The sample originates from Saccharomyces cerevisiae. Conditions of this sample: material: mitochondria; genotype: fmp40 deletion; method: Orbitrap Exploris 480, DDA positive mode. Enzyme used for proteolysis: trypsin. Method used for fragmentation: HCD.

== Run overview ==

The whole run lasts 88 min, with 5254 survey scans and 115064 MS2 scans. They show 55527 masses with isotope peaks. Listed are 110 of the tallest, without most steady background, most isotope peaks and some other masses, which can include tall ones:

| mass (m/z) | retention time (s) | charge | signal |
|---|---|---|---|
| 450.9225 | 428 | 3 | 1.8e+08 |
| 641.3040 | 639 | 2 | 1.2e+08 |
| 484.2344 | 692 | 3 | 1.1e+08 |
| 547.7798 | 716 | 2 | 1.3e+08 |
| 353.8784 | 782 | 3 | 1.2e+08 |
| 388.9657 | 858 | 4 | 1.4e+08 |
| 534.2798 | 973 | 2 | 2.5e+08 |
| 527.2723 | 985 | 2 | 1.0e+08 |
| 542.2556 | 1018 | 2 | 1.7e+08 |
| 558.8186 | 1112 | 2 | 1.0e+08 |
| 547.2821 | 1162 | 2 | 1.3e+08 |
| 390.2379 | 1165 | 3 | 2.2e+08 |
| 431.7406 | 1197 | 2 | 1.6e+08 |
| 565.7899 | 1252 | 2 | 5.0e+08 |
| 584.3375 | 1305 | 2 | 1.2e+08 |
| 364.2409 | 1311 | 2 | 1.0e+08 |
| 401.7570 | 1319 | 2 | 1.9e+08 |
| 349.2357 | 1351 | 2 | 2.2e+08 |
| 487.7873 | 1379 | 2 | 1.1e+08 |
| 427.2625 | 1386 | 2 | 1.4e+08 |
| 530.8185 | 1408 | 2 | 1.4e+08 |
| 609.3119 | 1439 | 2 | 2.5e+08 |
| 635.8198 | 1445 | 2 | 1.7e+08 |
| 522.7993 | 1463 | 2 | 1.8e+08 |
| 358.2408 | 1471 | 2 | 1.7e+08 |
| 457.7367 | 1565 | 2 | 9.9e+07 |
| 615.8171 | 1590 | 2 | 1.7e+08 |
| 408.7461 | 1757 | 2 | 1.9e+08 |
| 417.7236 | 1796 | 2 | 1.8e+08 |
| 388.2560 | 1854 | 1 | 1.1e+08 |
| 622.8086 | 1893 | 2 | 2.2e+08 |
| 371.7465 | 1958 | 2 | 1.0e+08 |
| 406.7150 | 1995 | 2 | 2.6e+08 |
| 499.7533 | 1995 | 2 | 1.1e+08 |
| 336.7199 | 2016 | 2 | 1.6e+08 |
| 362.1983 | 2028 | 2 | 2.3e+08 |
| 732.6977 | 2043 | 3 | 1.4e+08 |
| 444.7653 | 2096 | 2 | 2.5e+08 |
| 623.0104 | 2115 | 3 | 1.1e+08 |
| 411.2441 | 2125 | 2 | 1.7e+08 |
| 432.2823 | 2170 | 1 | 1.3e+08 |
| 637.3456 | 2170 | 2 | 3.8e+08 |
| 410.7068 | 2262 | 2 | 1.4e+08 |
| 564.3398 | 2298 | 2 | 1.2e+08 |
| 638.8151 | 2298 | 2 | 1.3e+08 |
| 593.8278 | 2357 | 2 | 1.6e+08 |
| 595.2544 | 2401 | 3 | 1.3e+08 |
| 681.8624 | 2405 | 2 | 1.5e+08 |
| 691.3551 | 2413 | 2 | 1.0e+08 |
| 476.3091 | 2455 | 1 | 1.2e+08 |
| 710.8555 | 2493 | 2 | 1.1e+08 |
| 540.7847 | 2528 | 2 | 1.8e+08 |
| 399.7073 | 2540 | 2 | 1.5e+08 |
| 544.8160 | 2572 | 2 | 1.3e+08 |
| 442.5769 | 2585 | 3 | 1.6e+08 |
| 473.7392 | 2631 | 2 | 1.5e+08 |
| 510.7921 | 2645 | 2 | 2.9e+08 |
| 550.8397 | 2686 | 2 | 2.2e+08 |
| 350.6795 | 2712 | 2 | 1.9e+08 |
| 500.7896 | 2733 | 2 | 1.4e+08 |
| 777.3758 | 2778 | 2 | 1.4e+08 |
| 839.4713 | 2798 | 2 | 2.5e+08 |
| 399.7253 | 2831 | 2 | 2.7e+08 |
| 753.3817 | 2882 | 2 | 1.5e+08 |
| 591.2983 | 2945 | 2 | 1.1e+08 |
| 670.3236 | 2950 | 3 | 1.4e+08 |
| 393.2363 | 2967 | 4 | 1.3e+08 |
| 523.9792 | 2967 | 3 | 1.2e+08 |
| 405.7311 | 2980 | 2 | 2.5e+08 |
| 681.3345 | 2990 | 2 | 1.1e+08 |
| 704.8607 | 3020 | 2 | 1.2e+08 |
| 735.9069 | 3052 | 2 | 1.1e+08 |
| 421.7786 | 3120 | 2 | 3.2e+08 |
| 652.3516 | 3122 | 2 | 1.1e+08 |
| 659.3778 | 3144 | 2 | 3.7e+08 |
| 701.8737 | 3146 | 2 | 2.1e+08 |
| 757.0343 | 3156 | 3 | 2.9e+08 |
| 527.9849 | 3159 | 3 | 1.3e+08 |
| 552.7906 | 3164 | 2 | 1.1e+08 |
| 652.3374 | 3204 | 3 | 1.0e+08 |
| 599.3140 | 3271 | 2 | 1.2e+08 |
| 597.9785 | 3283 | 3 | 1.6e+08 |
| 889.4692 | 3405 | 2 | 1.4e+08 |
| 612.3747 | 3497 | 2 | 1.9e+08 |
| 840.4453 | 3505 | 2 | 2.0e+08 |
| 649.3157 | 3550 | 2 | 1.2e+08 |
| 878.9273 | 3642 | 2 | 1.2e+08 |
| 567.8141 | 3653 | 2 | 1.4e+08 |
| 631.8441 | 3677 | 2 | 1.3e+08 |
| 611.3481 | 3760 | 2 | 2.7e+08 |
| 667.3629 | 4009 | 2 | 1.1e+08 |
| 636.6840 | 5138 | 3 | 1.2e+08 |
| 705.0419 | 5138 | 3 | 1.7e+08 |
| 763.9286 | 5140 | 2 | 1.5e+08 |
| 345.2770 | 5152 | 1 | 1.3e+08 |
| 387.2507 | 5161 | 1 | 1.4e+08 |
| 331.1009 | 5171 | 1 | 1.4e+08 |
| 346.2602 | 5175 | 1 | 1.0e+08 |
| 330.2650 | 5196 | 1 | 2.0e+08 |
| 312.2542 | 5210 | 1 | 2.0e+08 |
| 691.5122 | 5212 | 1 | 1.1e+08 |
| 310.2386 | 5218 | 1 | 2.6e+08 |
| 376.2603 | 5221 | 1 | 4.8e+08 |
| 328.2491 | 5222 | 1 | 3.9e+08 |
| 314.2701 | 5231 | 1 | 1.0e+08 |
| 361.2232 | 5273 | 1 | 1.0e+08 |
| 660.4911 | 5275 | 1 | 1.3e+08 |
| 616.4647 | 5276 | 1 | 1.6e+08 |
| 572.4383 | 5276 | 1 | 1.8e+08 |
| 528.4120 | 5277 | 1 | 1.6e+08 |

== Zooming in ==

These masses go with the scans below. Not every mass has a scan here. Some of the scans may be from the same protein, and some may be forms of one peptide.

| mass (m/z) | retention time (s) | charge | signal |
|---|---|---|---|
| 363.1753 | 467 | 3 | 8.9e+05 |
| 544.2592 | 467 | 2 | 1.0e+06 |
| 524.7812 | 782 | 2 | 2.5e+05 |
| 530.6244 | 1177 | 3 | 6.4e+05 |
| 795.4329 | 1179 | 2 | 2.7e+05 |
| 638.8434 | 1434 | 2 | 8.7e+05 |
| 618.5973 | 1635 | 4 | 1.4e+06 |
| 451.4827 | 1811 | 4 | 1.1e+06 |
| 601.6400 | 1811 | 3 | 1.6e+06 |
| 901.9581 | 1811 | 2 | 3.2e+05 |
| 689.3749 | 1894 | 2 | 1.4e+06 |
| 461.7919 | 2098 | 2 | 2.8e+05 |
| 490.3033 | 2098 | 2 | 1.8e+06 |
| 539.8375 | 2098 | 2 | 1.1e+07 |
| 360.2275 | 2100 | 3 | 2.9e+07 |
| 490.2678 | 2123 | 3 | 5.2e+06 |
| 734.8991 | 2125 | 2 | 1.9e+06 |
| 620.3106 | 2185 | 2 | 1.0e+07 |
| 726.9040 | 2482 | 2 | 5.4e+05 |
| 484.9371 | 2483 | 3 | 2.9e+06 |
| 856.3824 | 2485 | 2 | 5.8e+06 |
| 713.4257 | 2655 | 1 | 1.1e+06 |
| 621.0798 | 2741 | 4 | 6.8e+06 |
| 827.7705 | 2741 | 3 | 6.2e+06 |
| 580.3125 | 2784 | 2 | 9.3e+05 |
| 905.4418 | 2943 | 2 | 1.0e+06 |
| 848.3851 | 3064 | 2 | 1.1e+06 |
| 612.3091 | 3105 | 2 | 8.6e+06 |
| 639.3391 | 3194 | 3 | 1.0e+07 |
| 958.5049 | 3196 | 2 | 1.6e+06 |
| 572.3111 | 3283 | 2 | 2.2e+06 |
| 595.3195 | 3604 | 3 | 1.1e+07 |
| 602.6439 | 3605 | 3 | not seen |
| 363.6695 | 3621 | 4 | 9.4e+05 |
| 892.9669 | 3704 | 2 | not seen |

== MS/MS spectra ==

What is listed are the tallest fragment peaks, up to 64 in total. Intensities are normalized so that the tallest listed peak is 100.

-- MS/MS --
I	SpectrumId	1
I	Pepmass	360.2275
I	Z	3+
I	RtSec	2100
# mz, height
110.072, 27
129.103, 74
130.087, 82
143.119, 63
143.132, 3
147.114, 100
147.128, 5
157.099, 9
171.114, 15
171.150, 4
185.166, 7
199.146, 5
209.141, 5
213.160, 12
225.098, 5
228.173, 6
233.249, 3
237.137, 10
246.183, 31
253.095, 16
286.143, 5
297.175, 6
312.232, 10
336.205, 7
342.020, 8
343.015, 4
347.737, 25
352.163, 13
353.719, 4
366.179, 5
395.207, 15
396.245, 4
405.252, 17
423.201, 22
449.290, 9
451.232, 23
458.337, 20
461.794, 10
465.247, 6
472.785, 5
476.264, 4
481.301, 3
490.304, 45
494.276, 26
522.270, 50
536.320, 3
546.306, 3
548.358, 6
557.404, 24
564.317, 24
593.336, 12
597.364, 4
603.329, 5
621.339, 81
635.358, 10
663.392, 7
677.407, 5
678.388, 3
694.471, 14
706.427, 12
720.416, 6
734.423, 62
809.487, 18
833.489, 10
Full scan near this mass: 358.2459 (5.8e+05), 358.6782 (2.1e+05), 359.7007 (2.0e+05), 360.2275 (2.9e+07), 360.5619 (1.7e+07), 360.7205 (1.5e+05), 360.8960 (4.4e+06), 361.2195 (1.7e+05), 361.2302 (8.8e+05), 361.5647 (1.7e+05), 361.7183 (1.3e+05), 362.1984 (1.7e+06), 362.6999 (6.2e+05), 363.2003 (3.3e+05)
What each peak is: 147.114 y1 +K, 246.183 y2 +V, 458.337 y4 +VL, 557.404 y5 +V, 694.471 y6 +H, 347.737 y6 2+, 809.487 y7 +D, 405.252 y7 2+, 461.794 y8 2+ +L, 490.304 y9 2+ +G, 157.099 b2 +VG, 522.270 b5 +LDH, 621.339 b6 +V, 720.416 b7 +V, 833.489 b8 +L, 130.087 y1-NH3, 228.173 y2-H2O, 396.245 y7-H2O 2+, 481.301 y9-H2O 2+, 603.329 b6-H2O, 129.103 a2, 494.276 a5, 143.119 int(GL-CO), 171.114 int(GL), 171.150 int(VV-CO), 185.166 int(VL-CO), 199.146 int(VV), 209.141 int(HV-CO), 213.160 int(VL), 225.098 int(DH-CO), 237.137 int(HV), 253.095 int(DH), 286.143 int(GLD), 312.232 int(VVL), 336.205 int(HVV), 352.163 int(DHV), 366.179 int(LDH), 423.201 int(GLDH), 449.290 int(HVVL), 451.232 int(DHVV), 465.247 int(LDHV), 110.072 imm(H)
Proposed sequence: VGLDHVVLVK
Match confidence: 0.99
Runners-up: none
Protein: Probable 2-methylcitrate dehydratase (PDH1, Q12428)

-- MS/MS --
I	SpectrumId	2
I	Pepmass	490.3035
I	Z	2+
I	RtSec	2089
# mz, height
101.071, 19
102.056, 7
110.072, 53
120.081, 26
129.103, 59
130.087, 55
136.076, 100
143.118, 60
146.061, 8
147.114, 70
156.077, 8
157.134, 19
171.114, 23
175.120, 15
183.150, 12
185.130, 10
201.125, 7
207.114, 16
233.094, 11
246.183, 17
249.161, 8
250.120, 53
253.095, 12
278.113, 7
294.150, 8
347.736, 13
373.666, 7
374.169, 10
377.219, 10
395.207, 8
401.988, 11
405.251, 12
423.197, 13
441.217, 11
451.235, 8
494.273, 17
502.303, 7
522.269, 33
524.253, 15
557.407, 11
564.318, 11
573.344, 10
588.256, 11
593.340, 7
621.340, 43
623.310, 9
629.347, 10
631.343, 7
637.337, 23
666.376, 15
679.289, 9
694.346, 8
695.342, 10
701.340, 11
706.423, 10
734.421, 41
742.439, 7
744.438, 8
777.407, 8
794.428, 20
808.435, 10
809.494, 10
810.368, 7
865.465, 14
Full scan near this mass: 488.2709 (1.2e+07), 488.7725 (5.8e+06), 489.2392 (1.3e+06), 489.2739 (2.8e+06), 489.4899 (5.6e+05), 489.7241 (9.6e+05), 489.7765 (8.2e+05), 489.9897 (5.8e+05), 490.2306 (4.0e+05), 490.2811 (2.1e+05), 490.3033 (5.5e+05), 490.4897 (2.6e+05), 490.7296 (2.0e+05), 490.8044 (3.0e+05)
Compared with scan 1, this peptide measures about 99.07 Da lighter. The two peak together, so the shorter may have broken off the longer in the ion source. Recurring here: scan 1's y1, y2, y5, y6 2+, y7 and y7 2+. Shifted by that mass: scan 1's b5 to 423.197 (b4 here), b6 to 522.269 (b5 here), b7 to 621.340 (b6 here), b8 to 734.421 (b7 here).
What each peak is: 147.114 y1 +K, 246.183 y2 +V, 557.407 y5 +VVL, 347.736 y6 2+ +H, 809.494 y7 +D, 405.251 y7 2+, 171.114 b2 +GL, 423.197 b4 +DH, 522.269 b5 +V, 621.340 b6 +V, 734.421 b7 +L, 129.103 y1-H2O, 130.087 y1-NH3, 143.118 a2, 395.207 a4, 494.273 a5, 593.340 a6, 451.235 int(DHVV), 110.072 imm(H)
Proposed sequence: GLDHVVLVK
Match confidence: 0.99
Runners-up: none
Protein: Probable 2-methylcitrate dehydratase (PDH1, Q12428)

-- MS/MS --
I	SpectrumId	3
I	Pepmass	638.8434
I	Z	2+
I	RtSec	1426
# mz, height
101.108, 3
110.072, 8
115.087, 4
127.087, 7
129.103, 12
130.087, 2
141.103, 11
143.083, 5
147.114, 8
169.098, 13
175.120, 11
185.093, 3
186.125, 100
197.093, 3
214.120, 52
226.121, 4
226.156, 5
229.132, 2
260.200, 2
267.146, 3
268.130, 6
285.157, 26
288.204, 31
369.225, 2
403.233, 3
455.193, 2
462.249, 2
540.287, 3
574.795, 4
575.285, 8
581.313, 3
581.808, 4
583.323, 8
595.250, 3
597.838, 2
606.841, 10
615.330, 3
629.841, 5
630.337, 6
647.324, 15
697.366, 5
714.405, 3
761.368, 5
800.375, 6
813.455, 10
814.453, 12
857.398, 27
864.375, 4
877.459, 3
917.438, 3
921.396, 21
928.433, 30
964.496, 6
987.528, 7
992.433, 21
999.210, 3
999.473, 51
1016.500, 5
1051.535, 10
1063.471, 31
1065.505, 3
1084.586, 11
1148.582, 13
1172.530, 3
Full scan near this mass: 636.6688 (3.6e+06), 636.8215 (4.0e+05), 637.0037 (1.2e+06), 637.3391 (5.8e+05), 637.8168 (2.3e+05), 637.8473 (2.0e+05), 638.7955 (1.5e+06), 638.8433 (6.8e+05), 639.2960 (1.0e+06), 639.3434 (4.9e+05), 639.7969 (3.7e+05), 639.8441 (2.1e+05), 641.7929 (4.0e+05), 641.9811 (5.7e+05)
What each peak is: 369.225 y3 +PRP, 615.330 y5 +M(ox)V, 714.405 y6 +V, 877.459 y7 +Y, 964.496 y8 +S, 1051.535 y9 +S, 1148.582 y10 +P, 574.795 y10 2+, 226.156 b2 +KP, 581.313 b10 2+, 697.366 y6-NH3, 987.528 y9-CH4SO, 1084.586 y10-CH4SO, 101.108 a1, 606.841 precursor-CH4SO 2+, 629.841 precursor-H2O 2+, 630.337 precursor-NH3 2+
Proposed sequence: KPSSYVM(ox)VPRP
Match confidence: 0.90
Runners-up: none
Protein: Large ribosomal subunit protein bL17m (MRPL8, P22353)

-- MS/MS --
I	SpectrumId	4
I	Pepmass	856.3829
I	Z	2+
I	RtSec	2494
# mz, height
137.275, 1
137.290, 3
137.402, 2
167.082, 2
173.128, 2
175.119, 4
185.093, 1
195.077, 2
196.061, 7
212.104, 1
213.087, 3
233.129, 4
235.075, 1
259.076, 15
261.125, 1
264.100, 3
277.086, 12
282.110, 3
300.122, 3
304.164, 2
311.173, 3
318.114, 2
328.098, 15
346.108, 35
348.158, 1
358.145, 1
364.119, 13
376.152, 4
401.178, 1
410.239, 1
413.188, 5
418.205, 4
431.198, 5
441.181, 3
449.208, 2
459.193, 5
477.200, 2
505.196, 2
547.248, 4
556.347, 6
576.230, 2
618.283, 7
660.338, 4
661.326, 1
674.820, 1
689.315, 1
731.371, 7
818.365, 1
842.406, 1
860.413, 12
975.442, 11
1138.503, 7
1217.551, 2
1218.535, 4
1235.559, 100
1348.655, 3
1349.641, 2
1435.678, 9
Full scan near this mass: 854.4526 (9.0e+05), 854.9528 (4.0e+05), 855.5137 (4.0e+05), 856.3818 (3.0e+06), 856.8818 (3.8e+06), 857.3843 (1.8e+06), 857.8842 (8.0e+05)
What each peak is: 175.119 y1 +R, 304.164 y2 +E, 418.205 y3 +N, 547.248 y4 +E, 660.338 y5 +L, 731.371 y6 +A, 860.413 y7 +E, 975.442 y8 +D, 1138.503 y9 +Y, 1235.559 y10 +P, 618.283 y10 2+, 1348.655 y11 +L, 674.820 y11 2+, 1435.678 y12 +S, 277.086 b2 +EM(ox), 364.119 b3 +S, 477.200 b4 +L, 401.178 y3-NH3, 842.406 y7-H2O, 1217.551 y10-H2O, 1218.535 y10-NH3, 213.087 b2-CH4SO, 259.076 b2-H2O, 300.122 b3-CH4SO, 346.108 b3-H2O, 459.193 b4-H2O, 449.208 a4, 233.129 int(PY-CO), 235.075 int(M(ox)S), 261.125 int(PY), 348.158 int(M(ox)SL), 376.152 int(PYD), 505.196 int(PYDE), 576.230 int(PYDEA), 689.315 int(PYDEAL)
Proposed sequence: EM(ox)SLPYDEALENER
Match confidence: 0.99
Runners-up: none
Protein: Large ribosomal subunit protein bL17m (MRPL8, P22353)

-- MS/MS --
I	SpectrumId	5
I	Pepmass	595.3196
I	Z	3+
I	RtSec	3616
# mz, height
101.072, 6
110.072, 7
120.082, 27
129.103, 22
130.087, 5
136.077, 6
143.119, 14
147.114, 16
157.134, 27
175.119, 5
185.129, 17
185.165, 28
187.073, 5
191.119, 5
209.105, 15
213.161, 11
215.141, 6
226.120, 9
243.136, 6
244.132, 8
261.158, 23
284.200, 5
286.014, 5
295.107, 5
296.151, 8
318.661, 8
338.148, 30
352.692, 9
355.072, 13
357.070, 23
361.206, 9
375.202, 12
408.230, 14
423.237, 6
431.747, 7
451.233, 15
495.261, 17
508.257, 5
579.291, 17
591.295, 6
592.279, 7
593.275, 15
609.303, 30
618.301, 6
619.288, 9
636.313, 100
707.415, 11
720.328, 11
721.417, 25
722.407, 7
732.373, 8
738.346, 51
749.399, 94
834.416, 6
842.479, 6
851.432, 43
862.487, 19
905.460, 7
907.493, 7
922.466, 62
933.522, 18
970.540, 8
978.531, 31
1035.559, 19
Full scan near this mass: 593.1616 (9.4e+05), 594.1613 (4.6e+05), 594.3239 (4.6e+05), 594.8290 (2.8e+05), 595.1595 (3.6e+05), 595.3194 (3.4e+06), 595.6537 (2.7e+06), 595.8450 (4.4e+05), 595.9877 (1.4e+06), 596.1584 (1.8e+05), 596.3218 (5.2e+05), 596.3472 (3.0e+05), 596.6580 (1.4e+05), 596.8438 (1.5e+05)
What each peak is: 147.114 y1 +K, 261.158 y2 +N, 408.230 y3 +F, 495.261 y4 +S, 609.303 y5 +N, 738.346 y6 +E, 851.432 y7 +L, 922.466 y8 +A, 1035.559 y9 +I, 209.105 b2 +AH, 338.148 b3 +E, 451.233 b4 +I, 226.120 b4 2+, 579.291 b5 +Q, 636.313 b6 +G, 318.661 b6 2+, 749.399 b7 +I, 375.202 b7 2+, 862.487 b8 +I, 431.747 b8 2+, 933.522 b9 +A, 129.103 y1-H2O, 130.087 y1-NH3, 244.132 y2-NH3, 591.295 y5-H2O, 592.279 y5-NH3, 296.151 y5-H2O 2+, 618.301 b6-H2O, 619.288 b6-NH3, 732.373 b7-NH3, 423.237 b8-NH3 2+, 157.134 int(IA-CO), 185.129 int(IA), 215.141 int(EI-CO), 243.136 int(EI), 284.200 int(GII), 508.257 int(HEIQ), 101.072 imm(Q), 110.072 imm(H), 120.082 imm(F)
Proposed sequence: AHEIQGIIALENSFNK
Match confidence: 0.99
Runners-up: none
Protein: Probable 2-methylcitrate dehydratase (PDH1, Q12428)

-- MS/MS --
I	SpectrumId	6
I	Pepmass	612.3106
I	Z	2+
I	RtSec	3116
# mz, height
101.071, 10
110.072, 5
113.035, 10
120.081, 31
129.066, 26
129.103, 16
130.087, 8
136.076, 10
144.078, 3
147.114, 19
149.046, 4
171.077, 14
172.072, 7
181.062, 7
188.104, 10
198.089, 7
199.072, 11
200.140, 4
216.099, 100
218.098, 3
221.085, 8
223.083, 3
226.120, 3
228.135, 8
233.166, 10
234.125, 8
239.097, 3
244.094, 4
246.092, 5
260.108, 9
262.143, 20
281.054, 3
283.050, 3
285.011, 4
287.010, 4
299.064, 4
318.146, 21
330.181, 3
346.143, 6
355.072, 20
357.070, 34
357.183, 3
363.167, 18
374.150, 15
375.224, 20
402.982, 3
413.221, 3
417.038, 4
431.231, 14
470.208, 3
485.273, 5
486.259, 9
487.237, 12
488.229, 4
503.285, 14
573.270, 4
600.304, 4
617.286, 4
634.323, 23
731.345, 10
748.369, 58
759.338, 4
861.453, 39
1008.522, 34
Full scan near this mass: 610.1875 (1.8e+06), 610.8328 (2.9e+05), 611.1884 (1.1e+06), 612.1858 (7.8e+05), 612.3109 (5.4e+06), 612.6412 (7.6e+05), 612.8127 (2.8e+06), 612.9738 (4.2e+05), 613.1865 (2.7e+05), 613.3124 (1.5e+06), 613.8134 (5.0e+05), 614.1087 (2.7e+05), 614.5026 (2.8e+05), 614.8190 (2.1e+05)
What each peak is: 147.114 y1 +K, 262.143 y2 +D, 375.224 y3 +I, 503.285 y4 +Q, 634.323 y5 +M, 748.369 y6 +N, 861.453 y7 +L, 431.231 y7 2+, 1008.522 y8 +F, 216.099 b2 +TN, 363.167 b3 +F, 129.103 y1-H2O, 130.087 y1-NH3, 485.273 y4-H2O, 486.259 y4-NH3, 731.345 y6-NH3, 198.089 b2-H2O, 199.072 b2-NH3, 346.143 b3-NH3, 573.270 b5-NH3, 188.104 a2, 200.140 int(LN-CO), 218.098 int(NM-CO), 228.135 int(LN), 246.092 int(NM), 260.108 int(MQ), 374.150 int(NMQ), 487.237 int(LNMQ), 101.071 imm(Q), 120.081 imm(F)
Proposed sequence: TNFLNMQIDK
Match confidence: 0.99
Runners-up: none
Protein: Probable 2-methylcitrate dehydratase (PDH1, Q12428)

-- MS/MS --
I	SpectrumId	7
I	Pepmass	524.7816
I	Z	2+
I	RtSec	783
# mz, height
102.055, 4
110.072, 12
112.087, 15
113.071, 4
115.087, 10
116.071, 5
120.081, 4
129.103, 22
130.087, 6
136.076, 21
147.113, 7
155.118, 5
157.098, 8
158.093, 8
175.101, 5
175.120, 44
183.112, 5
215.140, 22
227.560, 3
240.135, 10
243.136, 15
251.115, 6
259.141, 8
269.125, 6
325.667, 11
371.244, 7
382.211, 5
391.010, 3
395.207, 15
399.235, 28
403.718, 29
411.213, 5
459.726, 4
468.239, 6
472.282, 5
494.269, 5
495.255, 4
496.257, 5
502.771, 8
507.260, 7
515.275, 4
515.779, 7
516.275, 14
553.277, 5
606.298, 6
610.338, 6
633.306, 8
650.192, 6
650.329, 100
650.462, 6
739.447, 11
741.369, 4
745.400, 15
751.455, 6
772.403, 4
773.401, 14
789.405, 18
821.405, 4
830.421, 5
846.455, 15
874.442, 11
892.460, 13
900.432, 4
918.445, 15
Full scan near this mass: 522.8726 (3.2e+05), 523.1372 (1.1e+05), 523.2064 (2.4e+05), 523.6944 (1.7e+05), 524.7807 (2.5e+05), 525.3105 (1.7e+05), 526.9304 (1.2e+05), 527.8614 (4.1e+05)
What each peak is: 175.120 y1 +R, 496.257 y4 +GYT, 553.277 y5 +G, 650.329 y6 +P, 325.667 y6 2+, 403.718 y7 2+ +R, 468.239 y8 2+ +E, 243.136 b2 +LE, 399.235 b3 +R, 610.338 b6 +PGG, 773.401 b7 +Y, 874.442 b8 +T, 158.093 y1-NH3, 259.141 y2-NH3, 633.306 y6-NH3, 789.405 y7-NH3, 395.207 y7-NH3 2+, 918.445 y8-NH3, 459.726 y8-NH3 2+, 382.211 b3-NH3, 240.135 b4-NH3 2+, 215.140 a2, 371.244 a3, 745.400 a7, 846.455 a8, 515.779 precursor-H2O 2+, 516.275 precursor-NH3 2+, 102.055 imm(E), 112.087 imm(R-NH3), 136.076 imm(Y)
Proposed sequence: LERPGGYTR
Match confidence: 0.99
Runners-up: none
Protein: Large ribosomal subunit protein bL17m (MRPL8, P22353)

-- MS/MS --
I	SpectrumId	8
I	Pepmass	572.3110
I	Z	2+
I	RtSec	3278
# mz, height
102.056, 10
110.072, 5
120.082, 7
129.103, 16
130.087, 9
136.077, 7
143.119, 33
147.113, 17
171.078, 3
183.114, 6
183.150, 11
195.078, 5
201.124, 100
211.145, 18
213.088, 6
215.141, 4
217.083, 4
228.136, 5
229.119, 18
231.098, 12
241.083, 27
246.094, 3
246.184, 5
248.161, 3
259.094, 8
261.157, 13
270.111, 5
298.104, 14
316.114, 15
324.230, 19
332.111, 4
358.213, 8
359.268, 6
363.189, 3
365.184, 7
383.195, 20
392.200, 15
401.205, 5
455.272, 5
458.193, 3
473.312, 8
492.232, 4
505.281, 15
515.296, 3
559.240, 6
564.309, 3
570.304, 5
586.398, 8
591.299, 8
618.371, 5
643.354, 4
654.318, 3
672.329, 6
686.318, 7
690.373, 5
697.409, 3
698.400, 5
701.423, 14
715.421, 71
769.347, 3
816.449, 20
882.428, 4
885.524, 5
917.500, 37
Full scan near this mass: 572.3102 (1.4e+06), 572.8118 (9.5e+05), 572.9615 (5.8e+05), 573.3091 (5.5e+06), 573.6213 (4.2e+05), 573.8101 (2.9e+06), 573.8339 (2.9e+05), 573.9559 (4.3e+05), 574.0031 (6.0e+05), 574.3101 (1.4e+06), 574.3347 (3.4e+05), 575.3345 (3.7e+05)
What each peak is: 147.113 y1 +K, 261.157 y2 +N, 392.200 y3 +M, 505.281 y4 +L, 618.371 y5 +L, 715.421 y6 +P, 358.213 y6 2+, 885.524 y8 +GI, 259.094 b2 +EE, 316.114 b3 +G, 129.103 y1-H2O, 130.087 y1-NH3, 698.400 y6-NH3, 241.083 b2-H2O, 298.104 b3-H2O, 102.056 a1, 231.098 a2, 324.230 int(IPL), 455.272 int(PLLM)
Proposed sequence: EEGIPLLMNK
Match confidence: 0.99
Runners-up: none
Protein: Probable 2-methylcitrate dehydratase (PDH1, Q12428)
Probable co-eluting peptide: DLTDDINLVK/2 at m/z 573.31, with 229.119 b2, 246.184 y2, 359.268 y3, 473.312 y4, 586.398 y5, 701.423 y6, 816.449 y7, 917.500 y8

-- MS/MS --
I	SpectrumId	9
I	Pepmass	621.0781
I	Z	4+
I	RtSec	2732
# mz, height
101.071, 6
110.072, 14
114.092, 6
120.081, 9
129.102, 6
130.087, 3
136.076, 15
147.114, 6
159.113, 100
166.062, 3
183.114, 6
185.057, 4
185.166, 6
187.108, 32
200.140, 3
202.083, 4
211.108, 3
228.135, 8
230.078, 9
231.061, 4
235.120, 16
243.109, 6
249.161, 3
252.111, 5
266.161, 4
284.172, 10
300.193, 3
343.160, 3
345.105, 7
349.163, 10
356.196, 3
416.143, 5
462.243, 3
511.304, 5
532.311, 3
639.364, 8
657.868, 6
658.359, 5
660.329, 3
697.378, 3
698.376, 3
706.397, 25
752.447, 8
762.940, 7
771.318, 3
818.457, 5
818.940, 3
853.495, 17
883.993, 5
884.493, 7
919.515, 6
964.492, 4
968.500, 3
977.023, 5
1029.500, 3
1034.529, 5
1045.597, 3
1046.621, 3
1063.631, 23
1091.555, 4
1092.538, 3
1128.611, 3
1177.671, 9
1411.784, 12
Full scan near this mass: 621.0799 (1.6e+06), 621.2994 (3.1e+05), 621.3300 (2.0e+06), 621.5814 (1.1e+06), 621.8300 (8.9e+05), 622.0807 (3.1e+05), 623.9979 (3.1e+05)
What each peak is: 147.114 y1 +K, 284.172 y2 +H, 511.304 y4 +NL, 639.364 y5 +Q, 752.447 y6 +L, 853.495 y7 +T, 1063.631 y9 +PL, 532.311 y9 2+, 1177.671 y10 +N, 657.868 y11 2+ +H, 1411.784 y12 +P, 706.397 y12 2+, 762.940 y13 2+ +L, 883.993 y15 2+ +NQ, 919.515 y16 2+ +A, 977.023 y17 2+ +D, 1034.529 y18 2+ +D, 1091.555 y19 2+ +N, 187.108 b2 +SV, 300.193 b3 +I, 129.102 y1-H2O, 130.087 y1-NH3, 266.161 y2-H2O, 818.457 y14-NH3 2+, 968.500 y17-NH3 2+, 159.113 a2, 200.140 int(IN-CO), 202.083 int(ND-CO), 228.135 int(IN), 230.078 int(ND), 231.061 int(DD), 235.120 int(PH), 243.109 int(NQ), 252.111 int(HN), 343.160 int(IND), 345.105 int(NDD), 349.163 int(PHN), 356.196 int(NQL), 416.143 int(NDDA), 101.071 imm(Q), 110.072 imm(H), 884.493 y15 2+ M+1
Proposed sequence: SVINDDANQLPHNPLTLQNLHK
Match confidence: 0.99
Runners-up: none
Protein: Large ribosomal subunit protein bL17m (MRPL8, P22353)

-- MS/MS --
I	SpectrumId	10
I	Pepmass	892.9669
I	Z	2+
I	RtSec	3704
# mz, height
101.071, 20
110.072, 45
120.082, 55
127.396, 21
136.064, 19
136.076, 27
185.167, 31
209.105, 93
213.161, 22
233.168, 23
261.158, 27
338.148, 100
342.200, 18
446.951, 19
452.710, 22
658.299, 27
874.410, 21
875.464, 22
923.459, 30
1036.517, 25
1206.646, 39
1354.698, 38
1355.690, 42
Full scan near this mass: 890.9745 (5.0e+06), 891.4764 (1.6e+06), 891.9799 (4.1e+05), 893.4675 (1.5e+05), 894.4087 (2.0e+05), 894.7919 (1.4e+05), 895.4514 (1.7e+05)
Relative to scan 5, this peptide measures about 0.98 Da heavier. Shared peaks include scan 5's b2, b3 and y2. Moved by the same mass: scan 5's y8 to 923.459.
What each peak is: 261.158 y2 +NK, 923.459 y8, 1206.646 y11 +GII, 209.105 b2 +AH, 338.148 b3 +E, 101.071 imm(Q), 110.072 imm(H), 120.082 imm(F)
Proposed sequence: AHEIQGIIALEN(deam)SFNK
Match confidence: 0.70
Runners-up: AHEIQGIIALENSFN(deam)K - 0.10
These differ only in where the modification sits.
Protein: Probable 2-methylcitrate dehydratase (PDH1, Q12428), if the peptide is right

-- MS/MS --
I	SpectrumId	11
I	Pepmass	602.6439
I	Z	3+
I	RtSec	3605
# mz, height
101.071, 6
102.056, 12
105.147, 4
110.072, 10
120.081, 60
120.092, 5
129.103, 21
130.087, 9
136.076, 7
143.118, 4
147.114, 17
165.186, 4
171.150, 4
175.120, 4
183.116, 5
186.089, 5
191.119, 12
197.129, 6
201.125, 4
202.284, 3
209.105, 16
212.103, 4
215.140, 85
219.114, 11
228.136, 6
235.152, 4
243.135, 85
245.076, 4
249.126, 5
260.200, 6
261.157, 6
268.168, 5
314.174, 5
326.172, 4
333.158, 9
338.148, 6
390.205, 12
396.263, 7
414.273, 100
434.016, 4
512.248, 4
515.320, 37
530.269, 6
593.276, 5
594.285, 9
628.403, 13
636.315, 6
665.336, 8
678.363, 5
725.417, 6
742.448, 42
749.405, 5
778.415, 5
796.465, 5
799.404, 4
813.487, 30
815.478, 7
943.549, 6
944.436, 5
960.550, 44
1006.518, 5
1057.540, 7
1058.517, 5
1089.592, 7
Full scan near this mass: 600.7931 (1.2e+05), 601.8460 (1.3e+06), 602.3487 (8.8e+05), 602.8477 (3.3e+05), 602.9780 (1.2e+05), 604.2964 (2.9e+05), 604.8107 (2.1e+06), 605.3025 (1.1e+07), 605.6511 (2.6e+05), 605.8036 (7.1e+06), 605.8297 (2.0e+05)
Relative to scan 5, the neutral mass is about 21.97 Da heavier. The peaks in common include that scan's b2, b3, b6, b7, y1 and y2. Moved by the same mass: scan 5's y8 to 944.436, y9 to 1057.540.
What each peak is: 147.114 y1 +K, 261.157 y2 +N, 944.436 y8, 1057.540 y9 +I, 678.363 y12 2+ +QGI, 209.105 b2 +AH, 338.148 b3 +E, 636.315 b6 +IQG, 749.405 b7 +I, 129.103 y1-H2O, 130.087 y1-NH3, 101.071 imm(Q), 102.056 imm(E), 110.072 imm(H), 120.081 imm(F)
Proposed sequence: AHEIQGIIALENSFNK with a sodium ion in place of a proton (+21.982 Da); the site is not settled
Match confidence: 0.50
Runners-up: none
Protein: Probable 2-methylcitrate dehydratase (PDH1, Q12428), if the peptide is right

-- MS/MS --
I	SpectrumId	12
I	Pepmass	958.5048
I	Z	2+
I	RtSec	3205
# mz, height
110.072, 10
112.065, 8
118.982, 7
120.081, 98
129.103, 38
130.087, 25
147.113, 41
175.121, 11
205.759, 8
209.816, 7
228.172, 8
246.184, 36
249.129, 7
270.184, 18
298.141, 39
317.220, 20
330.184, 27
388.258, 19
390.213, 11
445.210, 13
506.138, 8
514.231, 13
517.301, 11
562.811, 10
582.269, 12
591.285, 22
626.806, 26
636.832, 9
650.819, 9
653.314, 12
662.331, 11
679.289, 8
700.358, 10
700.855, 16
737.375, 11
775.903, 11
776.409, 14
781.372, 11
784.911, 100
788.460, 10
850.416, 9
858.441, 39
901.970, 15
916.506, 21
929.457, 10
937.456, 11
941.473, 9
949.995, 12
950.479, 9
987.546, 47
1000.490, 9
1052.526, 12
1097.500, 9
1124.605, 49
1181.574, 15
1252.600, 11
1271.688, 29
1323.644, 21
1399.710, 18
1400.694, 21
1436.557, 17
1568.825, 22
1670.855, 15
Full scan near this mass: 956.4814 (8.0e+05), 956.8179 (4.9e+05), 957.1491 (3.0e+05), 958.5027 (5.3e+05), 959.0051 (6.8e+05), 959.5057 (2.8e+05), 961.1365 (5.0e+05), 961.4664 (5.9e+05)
What each peak is: 147.113 y1 +K, 246.184 y2 +V, 317.220 y3 +A, 388.258 y4 +A, 517.301 y5 +E, 788.460 y8 +TAV, 916.506 y9 +Q, 987.546 y10 +A, 1124.605 y11 +H, 562.811 y11 2+, 1271.688 y12 +F, 1400.694 y13 +E, 700.855 y13 2+, 1568.825 y15 +PA, 784.911 y15 2+, 858.441 y16 2+ +F, 901.970 y17 2+ +S, 929.457 b8, 1000.490 b9 +A, 650.819 b12 2+ +QTA, 1399.710 b13 +V, 700.358 b13 2+, 1670.855 b16 +EAA, 129.103 y1-H2O, 130.087 y1-NH3, 228.172 y2-H2O, 775.903 y15-H2O 2+, 776.409 y15-NH3 2+, 330.184 b3-H2O, 949.995 precursor-NH3 2+, 298.141 int(PAE), 445.210 int(FPAE), 582.269 int(PAEFH), 110.072 imm(H), 120.081 imm(F)
Proposed sequence: ISFPAEFHAQTAVEAAVK
Match confidence: 0.99
Runners-up: none
Protein: Probable 2-methylcitrate dehydratase (PDH1, Q12428)

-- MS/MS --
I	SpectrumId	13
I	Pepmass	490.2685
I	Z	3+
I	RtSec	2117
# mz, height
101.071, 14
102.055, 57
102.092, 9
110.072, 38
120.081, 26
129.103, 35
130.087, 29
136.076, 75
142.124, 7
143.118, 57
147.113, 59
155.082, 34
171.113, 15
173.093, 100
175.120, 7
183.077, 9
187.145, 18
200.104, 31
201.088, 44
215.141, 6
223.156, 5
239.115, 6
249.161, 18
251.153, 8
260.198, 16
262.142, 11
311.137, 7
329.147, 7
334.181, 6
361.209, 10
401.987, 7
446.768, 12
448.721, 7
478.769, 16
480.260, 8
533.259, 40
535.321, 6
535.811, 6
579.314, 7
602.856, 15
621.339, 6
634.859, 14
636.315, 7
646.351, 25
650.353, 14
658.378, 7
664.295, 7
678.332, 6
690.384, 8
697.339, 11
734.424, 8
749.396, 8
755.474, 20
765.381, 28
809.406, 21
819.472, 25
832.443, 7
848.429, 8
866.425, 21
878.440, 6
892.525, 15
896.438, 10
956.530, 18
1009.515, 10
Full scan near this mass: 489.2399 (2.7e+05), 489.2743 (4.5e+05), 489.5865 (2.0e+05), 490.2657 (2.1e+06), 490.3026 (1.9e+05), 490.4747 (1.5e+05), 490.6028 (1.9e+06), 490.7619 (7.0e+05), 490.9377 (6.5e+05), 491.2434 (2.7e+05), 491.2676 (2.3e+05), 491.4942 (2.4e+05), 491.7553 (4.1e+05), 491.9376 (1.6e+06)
What each peak is: 147.113 y1 +K, 260.198 y2 +I, 187.145 y3 2+ +L, 819.472 y7, 956.530 y8 +H, 478.769 y8 2+, 634.859 y11 2+ +AQL, 201.088 b2 +AE, 129.103 y1-H2O, 130.087 y1-NH3, 755.474 y7-CH4SO, 892.525 y8-CH4SO, 446.768 y8-CH4SO 2+, 602.856 y11-CH4SO 2+, 183.077 b2-H2O, 173.093 a2, 311.137 int(EAQ-H2O), 329.147 int(EAQ), 101.071 imm(Q), 102.055 imm(E), 110.072 imm(H)
Proposed sequence: AEAQLHGEIM(ox)LIK
Match confidence: 0.98
Runners-up: none
Protein: Large ribosomal subunit protein bL17m (MRPL8, P22353)

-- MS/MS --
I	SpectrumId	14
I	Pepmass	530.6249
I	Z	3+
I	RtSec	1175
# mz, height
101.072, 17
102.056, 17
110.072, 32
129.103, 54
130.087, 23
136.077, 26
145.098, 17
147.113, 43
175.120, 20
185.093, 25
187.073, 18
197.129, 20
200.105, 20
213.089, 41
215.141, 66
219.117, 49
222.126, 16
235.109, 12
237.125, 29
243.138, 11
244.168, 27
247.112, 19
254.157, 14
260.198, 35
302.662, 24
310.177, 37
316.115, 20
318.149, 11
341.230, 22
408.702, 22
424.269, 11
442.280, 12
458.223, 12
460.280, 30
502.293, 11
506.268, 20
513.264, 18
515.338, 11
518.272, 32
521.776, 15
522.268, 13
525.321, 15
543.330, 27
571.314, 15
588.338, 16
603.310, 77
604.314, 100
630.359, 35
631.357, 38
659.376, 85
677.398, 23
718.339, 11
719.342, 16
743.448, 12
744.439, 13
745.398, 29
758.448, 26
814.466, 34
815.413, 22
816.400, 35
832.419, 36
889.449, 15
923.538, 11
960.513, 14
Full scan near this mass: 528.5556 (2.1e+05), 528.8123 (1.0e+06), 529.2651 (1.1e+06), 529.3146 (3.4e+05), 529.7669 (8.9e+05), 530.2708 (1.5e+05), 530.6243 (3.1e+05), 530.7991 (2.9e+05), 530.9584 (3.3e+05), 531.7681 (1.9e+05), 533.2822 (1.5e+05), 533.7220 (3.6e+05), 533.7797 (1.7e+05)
What each peak is: 147.113 y1 +K, 260.198 y2 +L, 460.280 y4 +AE, 588.338 y5 +Q, 659.376 y6 +A, 758.448 y7 +V, 960.513 y9 +N(deam)S, 341.230 b3 +RAI, 442.280 b4 +T, 543.330 b5 +T, 630.359 b6 +S, 745.398 b7 +N(deam), 832.419 b8 +S, 129.103 y1-H2O, 130.087 y1-NH3, 571.314 y5-NH3, 424.269 b4-H2O, 525.321 b5-H2O, 101.072 imm(Q), 102.056 imm(E)
Proposed sequence: RAITTSN(deam)SVAQAELK
Match confidence: 0.98
Runners-up: none
Protein: Large ribosomal subunit protein bL17m (MRPL8, P22353)

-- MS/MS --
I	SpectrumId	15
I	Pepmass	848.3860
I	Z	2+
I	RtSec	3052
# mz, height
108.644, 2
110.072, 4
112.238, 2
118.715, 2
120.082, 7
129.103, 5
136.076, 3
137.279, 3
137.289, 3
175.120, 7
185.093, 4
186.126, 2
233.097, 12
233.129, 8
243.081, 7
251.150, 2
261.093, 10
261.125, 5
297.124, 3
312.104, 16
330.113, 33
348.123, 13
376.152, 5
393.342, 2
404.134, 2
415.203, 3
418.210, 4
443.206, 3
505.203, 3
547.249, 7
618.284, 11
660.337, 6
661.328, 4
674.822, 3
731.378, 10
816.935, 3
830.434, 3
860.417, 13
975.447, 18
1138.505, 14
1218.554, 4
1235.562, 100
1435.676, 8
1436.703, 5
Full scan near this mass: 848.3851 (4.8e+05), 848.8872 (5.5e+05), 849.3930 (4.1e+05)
Compared with scan 4, this peptide measures about 15.99 Da lighter. The peaks in common include scan 4's y6, y7, y8, y9, y10, y10 2+, y11 2+ and y12. Shifted by that mass: that scan's b2 to 261.093, b3 to 348.123.
What each peak is: 175.120 y1 +R, 418.210 y3 +NE, 547.249 y4 +E, 660.337 y5 +L, 731.378 y6 +A, 860.417 y7 +E, 975.447 y8 +D, 1138.505 y9 +Y, 1235.562 y10 +P, 618.284 y10 2+, 674.822 y11 2+ +L, 1435.676 y12 +S, 261.093 b2 +EM, 348.123 b3 +S, 1218.554 y10-NH3, 243.081 b2-H2O, 330.113 b3-H2O, 443.206 b4-H2O, 233.097 a2, 233.129 int(PY-CO), 261.125 int(PY), 376.152 int(PYD), 136.076 imm(Y)
Proposed sequence: EMSLPYDEALENER
Match confidence: 0.99
Runners-up: none
Protein: Large ribosomal subunit protein bL17m (MRPL8, P22353)

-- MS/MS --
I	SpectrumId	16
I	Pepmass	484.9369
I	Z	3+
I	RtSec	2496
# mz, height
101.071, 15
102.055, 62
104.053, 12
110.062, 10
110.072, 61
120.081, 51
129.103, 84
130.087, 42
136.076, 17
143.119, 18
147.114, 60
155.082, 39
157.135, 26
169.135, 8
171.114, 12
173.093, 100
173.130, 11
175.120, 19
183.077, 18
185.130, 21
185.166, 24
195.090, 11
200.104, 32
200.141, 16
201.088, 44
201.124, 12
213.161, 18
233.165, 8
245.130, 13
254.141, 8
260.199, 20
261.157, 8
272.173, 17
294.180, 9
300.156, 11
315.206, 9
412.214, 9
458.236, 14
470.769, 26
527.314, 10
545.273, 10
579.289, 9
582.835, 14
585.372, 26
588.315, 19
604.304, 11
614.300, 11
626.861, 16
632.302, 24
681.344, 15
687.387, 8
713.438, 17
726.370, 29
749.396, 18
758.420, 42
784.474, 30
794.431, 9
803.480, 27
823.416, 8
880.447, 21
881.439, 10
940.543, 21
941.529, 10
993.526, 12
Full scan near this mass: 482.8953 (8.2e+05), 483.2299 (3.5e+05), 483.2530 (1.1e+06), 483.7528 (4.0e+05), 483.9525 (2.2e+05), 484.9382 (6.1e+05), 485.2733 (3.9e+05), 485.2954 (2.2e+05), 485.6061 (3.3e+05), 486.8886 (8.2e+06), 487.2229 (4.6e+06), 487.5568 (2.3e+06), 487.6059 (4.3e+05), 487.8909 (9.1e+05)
Compared with scan 13, the neutral mass is about 15.99 Da lighter. The peaks in common include that scan's b2, y1 and y2. Shifted by that mass, divided by the ion's charge: that scan's y7 to 803.480, y8 to 940.543, y8 2+ to 470.769, y11 2+ to 626.861.
What each peak is: 147.114 y1 +K, 260.199 y2 +I, 803.480 y7, 940.543 y8 +H, 470.769 y8 2+, 527.314 y9 2+ +L, 626.861 y11 2+ +AQ, 201.088 b2 +AE, 129.103 y1-H2O, 130.087 y1-NH3, 582.835 y10-NH3 2+, 183.077 b2-H2O, 173.093 a2, 300.156 int(GEI), 101.071 imm(Q), 102.055 imm(E), 104.053 imm(M), 110.072 imm(H)
Proposed sequence: AEAQLHGEIMLIK
Match confidence: 0.99
Runners-up: none
Protein: Large ribosomal subunit protein bL17m (MRPL8, P22353)

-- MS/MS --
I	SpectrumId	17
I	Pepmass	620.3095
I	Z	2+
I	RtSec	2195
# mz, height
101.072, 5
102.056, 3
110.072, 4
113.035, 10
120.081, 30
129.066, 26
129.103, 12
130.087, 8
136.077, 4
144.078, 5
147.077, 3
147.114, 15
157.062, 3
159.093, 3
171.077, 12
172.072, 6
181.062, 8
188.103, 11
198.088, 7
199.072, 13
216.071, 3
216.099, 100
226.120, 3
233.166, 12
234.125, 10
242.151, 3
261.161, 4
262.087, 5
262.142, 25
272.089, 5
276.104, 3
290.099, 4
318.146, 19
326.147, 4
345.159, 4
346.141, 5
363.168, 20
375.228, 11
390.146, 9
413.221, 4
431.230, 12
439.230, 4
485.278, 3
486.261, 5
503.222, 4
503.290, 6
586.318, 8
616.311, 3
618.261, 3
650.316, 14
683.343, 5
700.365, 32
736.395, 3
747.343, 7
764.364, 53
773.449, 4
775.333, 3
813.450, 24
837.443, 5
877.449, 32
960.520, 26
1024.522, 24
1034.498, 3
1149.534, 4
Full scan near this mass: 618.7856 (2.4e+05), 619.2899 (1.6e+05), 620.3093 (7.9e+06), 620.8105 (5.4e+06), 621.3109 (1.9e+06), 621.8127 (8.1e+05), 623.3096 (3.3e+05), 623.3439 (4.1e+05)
Compared with scan 6, the neutral mass is about 16.00 Da heavier. Recurring here: that scan's b2, b3, y1, y2, y3 and y4. Shifted by that mass, divided by the ion's charge: scan 6's y5 to 650.316, y6 to 764.364, y7 to 877.449, y7 2+ to 439.230, y8 to 1024.522.
What each peak is: 147.114 y1 +K, 262.142 y2 +D, 375.228 y3 +I, 503.290 y4 +Q, 650.316 y5 +M(ox), 764.364 y6 +N, 877.449 y7 +L, 439.230 y7 2+, 1024.522 y8 +F, 216.099 b2 +TN, 363.168 b3 +F, 129.103 y1-H2O, 130.087 y1-NH3, 485.278 y4-H2O, 486.261 y4-NH3, 586.318 y5-CH4SO, 700.365 y6-CH4SO, 747.343 y6-NH3, 813.450 y7-CH4SO, 960.520 y8-CH4SO, 198.088 b2-H2O, 199.072 b2-NH3, 345.159 b3-H2O, 346.141 b3-NH3, 188.103 a2, 233.166 int(FL-CO), 242.151 int(QI), 261.161 int(FL), 262.087 int(NM(ox)), 276.104 int(M(ox)Q), 390.146 int(NM(ox)Q), 101.072 imm(Q), 120.081 imm(F)
Proposed sequence: TNFLNM(ox)QIDK
Match confidence: 0.99
Runners-up: none
Protein: Probable 2-methylcitrate dehydratase (PDH1, Q12428)

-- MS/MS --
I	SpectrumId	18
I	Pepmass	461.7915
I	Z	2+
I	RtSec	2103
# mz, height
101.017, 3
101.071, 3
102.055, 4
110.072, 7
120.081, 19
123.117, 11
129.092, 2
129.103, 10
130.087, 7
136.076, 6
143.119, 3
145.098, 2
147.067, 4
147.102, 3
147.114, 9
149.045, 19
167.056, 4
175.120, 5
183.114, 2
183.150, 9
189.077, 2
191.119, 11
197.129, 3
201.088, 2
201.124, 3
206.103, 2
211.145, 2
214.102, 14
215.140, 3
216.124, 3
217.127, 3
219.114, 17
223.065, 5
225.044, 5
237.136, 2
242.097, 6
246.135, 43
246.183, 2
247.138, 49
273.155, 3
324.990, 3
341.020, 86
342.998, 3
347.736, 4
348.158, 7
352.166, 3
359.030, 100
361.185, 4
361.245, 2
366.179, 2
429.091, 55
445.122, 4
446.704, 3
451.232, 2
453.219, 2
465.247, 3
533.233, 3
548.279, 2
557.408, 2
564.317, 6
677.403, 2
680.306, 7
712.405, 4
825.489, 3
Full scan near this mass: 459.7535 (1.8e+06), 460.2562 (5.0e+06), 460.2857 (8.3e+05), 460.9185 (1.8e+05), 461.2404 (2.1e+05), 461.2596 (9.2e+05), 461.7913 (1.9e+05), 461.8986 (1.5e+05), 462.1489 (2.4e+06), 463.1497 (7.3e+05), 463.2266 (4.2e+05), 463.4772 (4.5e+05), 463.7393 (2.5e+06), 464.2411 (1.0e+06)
Against scan 2, the neutral mass is about 57.02 Da lighter. The two peak together, so the shorter may have broken off the longer in the ion source. The peaks in common include that scan's y1, y2, y5 and y6 2+. Shifted by that mass: that scan's b4 to 366.179 (b3 here), b5 to 465.247 (b4 here), b6 to 564.317 (b5 here), b7 to 677.403 (b6 here).
What each peak is: 147.114 y1 +K, 246.183 y2 +V, 557.408 y5 +VVL, 347.736 y6 2+ +H, 366.179 b3 +LDH, 465.247 b4 +V, 564.317 b5 +V, 677.403 b6 +L, 129.103 y1-H2O, 130.087 y1-NH3, 201.124 a2, 110.072 imm(H)
Proposed sequence: LDHVVLVK
Match confidence: 0.80
Runners-up: none
Protein: Probable 2-methylcitrate dehydratase (PDH1, Q12428), if the peptide is right

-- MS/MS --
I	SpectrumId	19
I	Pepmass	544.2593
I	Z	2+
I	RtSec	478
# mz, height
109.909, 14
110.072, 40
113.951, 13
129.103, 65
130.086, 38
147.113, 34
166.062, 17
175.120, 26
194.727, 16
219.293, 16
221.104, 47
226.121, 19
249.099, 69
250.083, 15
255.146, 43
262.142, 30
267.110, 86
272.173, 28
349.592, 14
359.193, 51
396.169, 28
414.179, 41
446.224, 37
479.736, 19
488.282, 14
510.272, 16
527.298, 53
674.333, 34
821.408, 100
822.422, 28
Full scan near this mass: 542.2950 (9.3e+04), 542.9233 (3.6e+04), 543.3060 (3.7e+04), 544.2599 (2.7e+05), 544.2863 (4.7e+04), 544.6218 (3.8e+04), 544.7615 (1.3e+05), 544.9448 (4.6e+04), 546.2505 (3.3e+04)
What each peak is: 147.113 y1 +K, 262.142 y2 +D, 359.193 y3 +P, 446.224 y4 +S, 674.333 y6 +VE, 821.408 y7 +F, 479.736 y8 2+ +H, 267.110 b2 +EH, 414.179 b3 +F, 129.103 y1-H2O, 130.086 y1-NH3, 249.099 b2-H2O, 396.169 b3-H2O, 110.072 imm(H)
Proposed sequence: EHFVESPDK
Match confidence: 0.99
Runners-up: none
Protein: Probable 2-methylcitrate dehydratase (PDH1, Q12428)

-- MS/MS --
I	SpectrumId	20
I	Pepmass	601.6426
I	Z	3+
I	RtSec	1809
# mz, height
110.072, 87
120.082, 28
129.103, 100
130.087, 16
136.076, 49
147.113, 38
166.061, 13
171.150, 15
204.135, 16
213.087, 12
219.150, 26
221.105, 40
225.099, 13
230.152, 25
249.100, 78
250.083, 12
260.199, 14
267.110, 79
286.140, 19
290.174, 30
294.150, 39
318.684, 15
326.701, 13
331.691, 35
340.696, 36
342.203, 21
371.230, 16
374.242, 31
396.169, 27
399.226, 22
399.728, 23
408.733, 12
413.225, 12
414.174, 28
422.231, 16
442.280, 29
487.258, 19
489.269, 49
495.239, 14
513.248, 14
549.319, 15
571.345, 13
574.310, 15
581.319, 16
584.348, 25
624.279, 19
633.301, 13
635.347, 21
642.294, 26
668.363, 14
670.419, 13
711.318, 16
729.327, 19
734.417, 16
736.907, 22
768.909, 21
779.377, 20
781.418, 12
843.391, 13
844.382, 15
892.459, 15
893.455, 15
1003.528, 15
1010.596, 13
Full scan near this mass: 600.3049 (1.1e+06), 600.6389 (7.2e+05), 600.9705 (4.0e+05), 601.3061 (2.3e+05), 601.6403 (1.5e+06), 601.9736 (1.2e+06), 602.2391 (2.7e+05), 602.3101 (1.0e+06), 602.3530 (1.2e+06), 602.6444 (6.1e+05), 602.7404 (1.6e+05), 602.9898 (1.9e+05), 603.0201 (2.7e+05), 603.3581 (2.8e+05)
Against scan 19, this peptide measures about 715.40 Da heavier. Recurring here: that scan's b2, b3 and y1.
What each peak is: 147.113 y1 +K, 294.150 y2 +M(ox), 635.347 y5 +DLI, 734.417 y6 +V, 489.269 y8 2+ +DK, 581.319 y10 2+ +SP, 768.909 y13 2+ +FVE, 267.110 b2 +EH, 414.174 b3 +F, 513.248 b4 +V, 642.294 b5 +E, 729.327 b6 +S, 129.103 y1-H2O, 130.087 y1-NH3, 230.152 y2-CH4SO, 571.345 y5-CH4SO, 670.419 y6-CH4SO, 1010.596 y9-CH4SO, 549.319 y10-CH4SO 2+, 736.907 y13-CH4SO 2+, 249.100 b2-H2O, 396.169 b3-H2O, 495.239 b4-H2O, 624.279 b5-H2O, 711.318 b6-H2O, 633.301 b11-H2O 2+, 213.087 int(PD), 342.203 int(DLI), 668.363 int(PDKVDL), 110.072 imm(H), 120.082 imm(F)
Proposed sequence: EHFVESPDKVDLIM(ox)K
Match confidence: 0.99
Runners-up: none
Protein: Probable 2-methylcitrate dehydratase (PDH1, Q12428)

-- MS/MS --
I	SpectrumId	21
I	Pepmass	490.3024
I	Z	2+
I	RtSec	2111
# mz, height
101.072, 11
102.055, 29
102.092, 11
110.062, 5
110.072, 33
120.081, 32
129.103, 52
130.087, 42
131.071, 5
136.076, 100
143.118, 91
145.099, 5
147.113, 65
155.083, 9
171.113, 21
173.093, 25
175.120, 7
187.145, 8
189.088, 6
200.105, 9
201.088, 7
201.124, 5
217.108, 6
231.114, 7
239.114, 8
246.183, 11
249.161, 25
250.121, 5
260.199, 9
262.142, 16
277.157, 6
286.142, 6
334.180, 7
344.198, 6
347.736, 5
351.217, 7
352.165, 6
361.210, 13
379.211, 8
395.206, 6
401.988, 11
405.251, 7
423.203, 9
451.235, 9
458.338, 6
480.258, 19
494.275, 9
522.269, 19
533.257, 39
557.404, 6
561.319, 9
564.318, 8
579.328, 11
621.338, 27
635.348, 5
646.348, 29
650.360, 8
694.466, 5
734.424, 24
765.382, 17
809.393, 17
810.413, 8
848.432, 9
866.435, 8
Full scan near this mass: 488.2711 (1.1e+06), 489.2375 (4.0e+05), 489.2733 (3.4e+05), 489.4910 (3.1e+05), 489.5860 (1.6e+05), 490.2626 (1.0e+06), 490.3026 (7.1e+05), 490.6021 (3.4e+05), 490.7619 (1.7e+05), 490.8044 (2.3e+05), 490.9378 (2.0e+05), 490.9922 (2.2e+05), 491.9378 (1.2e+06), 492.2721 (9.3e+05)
Same precursor as scan 2 and at about the same time. Shared peaks include that scan's b5, b6, b7, y1, y2, y5, y6 2+ and y7 2+.
What each peak is: 147.113 y1 +K, 246.183 y2 +V, 458.338 y4 +VL, 557.404 y5 +V, 694.466 y6 +H, 347.736 y6 2+, 405.251 y7 2+ +D, 171.113 b2 +GL, 286.142 b3 +D, 423.203 b4 +H, 522.269 b5 +V, 621.338 b6 +V, 734.424 b7 +L, 129.103 y1-H2O, 130.087 y1-NH3, 143.118 a2, 395.206 a4, 494.275 a5, 352.165 int(DHV), 451.235 int(DHVV), 110.072 imm(H)
Proposed sequence: GLDHVVLVK
Match confidence: 0.99
Runners-up: none
Protein: Probable 2-methylcitrate dehydratase (PDH1, Q12428)

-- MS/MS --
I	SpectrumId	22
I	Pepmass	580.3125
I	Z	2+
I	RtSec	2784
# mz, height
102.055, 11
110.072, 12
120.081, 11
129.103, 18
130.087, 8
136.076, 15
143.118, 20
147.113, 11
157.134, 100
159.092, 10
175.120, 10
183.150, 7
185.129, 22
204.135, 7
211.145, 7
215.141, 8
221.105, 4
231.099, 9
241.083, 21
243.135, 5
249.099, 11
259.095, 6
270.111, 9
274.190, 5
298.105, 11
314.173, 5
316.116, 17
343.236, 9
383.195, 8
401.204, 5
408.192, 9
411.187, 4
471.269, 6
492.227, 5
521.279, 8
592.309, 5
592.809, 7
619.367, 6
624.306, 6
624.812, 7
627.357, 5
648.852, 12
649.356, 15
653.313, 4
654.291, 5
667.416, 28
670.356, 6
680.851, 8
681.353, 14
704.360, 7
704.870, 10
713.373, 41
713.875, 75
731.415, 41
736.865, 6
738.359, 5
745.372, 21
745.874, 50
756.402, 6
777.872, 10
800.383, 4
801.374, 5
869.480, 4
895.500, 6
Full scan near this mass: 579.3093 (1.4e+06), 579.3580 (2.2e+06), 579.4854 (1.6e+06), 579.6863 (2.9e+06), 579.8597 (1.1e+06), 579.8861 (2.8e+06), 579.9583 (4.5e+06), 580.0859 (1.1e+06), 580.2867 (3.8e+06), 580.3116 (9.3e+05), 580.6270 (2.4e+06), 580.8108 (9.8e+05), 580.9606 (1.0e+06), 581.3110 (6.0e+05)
Against scan 8, this peptide measures about 16.00 Da heavier. Shared peaks include that scan's b2, b3 and y1. Moved by the same mass: that scan's y3 to 408.192, y4 to 521.279, y6 to 731.415.
What each peak is: 147.113 y1 +K, 408.192 y3 +M(ox)N, 521.279 y4 +L, 731.415 y6 +PL, 259.095 b2 +EE, 316.116 b3 +G, 129.103 y1-H2O, 130.087 y1-NH3, 667.416 y6-CH4SO, 241.083 b2-H2O, 298.105 b3-H2O, 411.187 b4-H2O, 102.055 a1, 231.099 a2
Proposed sequence: EEGIPLLM(ox)NK
Match confidence: 0.90
Runners-up: none
Protein: Probable 2-methylcitrate dehydratase (PDH1, Q12428)

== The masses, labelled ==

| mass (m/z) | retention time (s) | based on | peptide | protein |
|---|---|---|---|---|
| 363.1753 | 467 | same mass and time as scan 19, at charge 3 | EHFVESPDK | PDH1 |
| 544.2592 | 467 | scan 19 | EHFVESPDK | PDH1 |
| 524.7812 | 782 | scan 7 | LERPGGYTR | MRPL8 |
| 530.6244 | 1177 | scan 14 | RAITTSN(deam)SVAQAELK | MRPL8 |
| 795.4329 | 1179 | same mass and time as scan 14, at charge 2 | RAITTSN(deam)SVAQAELK | MRPL8 |
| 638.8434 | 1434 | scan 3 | KPSSYVM(ox)VPRP | MRPL8 |
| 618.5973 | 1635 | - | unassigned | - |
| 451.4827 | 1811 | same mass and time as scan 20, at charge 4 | EHFVESPDKVDLIM(ox)K | PDH1 |
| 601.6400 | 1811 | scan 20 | EHFVESPDKVDLIM(ox)K | PDH1 |
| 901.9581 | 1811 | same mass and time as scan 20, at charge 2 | EHFVESPDKVDLIM(ox)K | PDH1 |
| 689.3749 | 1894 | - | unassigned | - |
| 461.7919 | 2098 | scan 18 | LDHVVLVK (uncertain) | PDH1, if the peptide is right |
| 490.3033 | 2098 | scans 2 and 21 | GLDHVVLVK | PDH1 |
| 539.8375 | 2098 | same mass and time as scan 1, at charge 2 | VGLDHVVLVK | PDH1 |
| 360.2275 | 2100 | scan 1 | VGLDHVVLVK | PDH1 |
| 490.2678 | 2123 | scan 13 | AEAQLHGEIM(ox)LIK | MRPL8 |
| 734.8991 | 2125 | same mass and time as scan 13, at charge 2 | AEAQLHGEIM(ox)LIK | MRPL8 |
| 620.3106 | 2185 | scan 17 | TNFLNM(ox)QIDK | PDH1 |
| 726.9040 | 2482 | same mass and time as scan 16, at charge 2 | AEAQLHGEIMLIK | MRPL8 |
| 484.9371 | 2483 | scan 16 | AEAQLHGEIMLIK | MRPL8 |
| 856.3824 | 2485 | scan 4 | EM(ox)SLPYDEALENER | MRPL8 |
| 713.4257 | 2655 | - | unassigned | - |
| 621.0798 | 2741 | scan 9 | SVINDDANQLPHNPLTLQNLHK | MRPL8 |
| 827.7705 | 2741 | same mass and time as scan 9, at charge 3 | SVINDDANQLPHNPLTLQNLHK | MRPL8 |
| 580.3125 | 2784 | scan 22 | EEGIPLLM(ox)NK | PDH1 |
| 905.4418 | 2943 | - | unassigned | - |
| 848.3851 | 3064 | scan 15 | EMSLPYDEALENER | MRPL8 |
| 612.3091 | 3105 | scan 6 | TNFLNMQIDK | PDH1 |
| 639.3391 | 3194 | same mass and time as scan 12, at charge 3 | ISFPAEFHAQTAVEAAVK | PDH1 |
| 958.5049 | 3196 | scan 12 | ISFPAEFHAQTAVEAAVK | PDH1 |
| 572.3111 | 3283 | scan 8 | EEGIPLLMNK | PDH1 |
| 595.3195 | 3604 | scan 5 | AHEIQGIIALENSFNK | PDH1 |
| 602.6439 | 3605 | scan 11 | AHEIQGIIALENSFNK with a sodium ion in place of a proton (+21.982 Da); the site is not settled (uncertain) | PDH1, if the peptide is right |
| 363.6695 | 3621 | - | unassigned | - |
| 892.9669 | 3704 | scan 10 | AHEIQGIIALEN(deam)SFNK (uncertain) | PDH1, if the peptide is right |

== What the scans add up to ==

- Scans 1, 2, 5, 6, 8, 12, 17, 19, 20, 21 and 22: 8 peptides of Probable 2-methylcitrate dehydratase (PDH1, Q12428). These scans cover residues 179-204, 316-333, 464-473, 480-494 and 499-508 of its 516 residues. Scans 10, 11 and 18 may belong here too.
- Scans 3, 4, 7, 9, 13, 14, 15 and 16: 6 peptides of Large ribosomal subunit protein bL17m (MRPL8, P22353). These scans cover residues 56-70, 99-107, 151-172, 178-190, 196-209 and 228-238 of its 238 residues.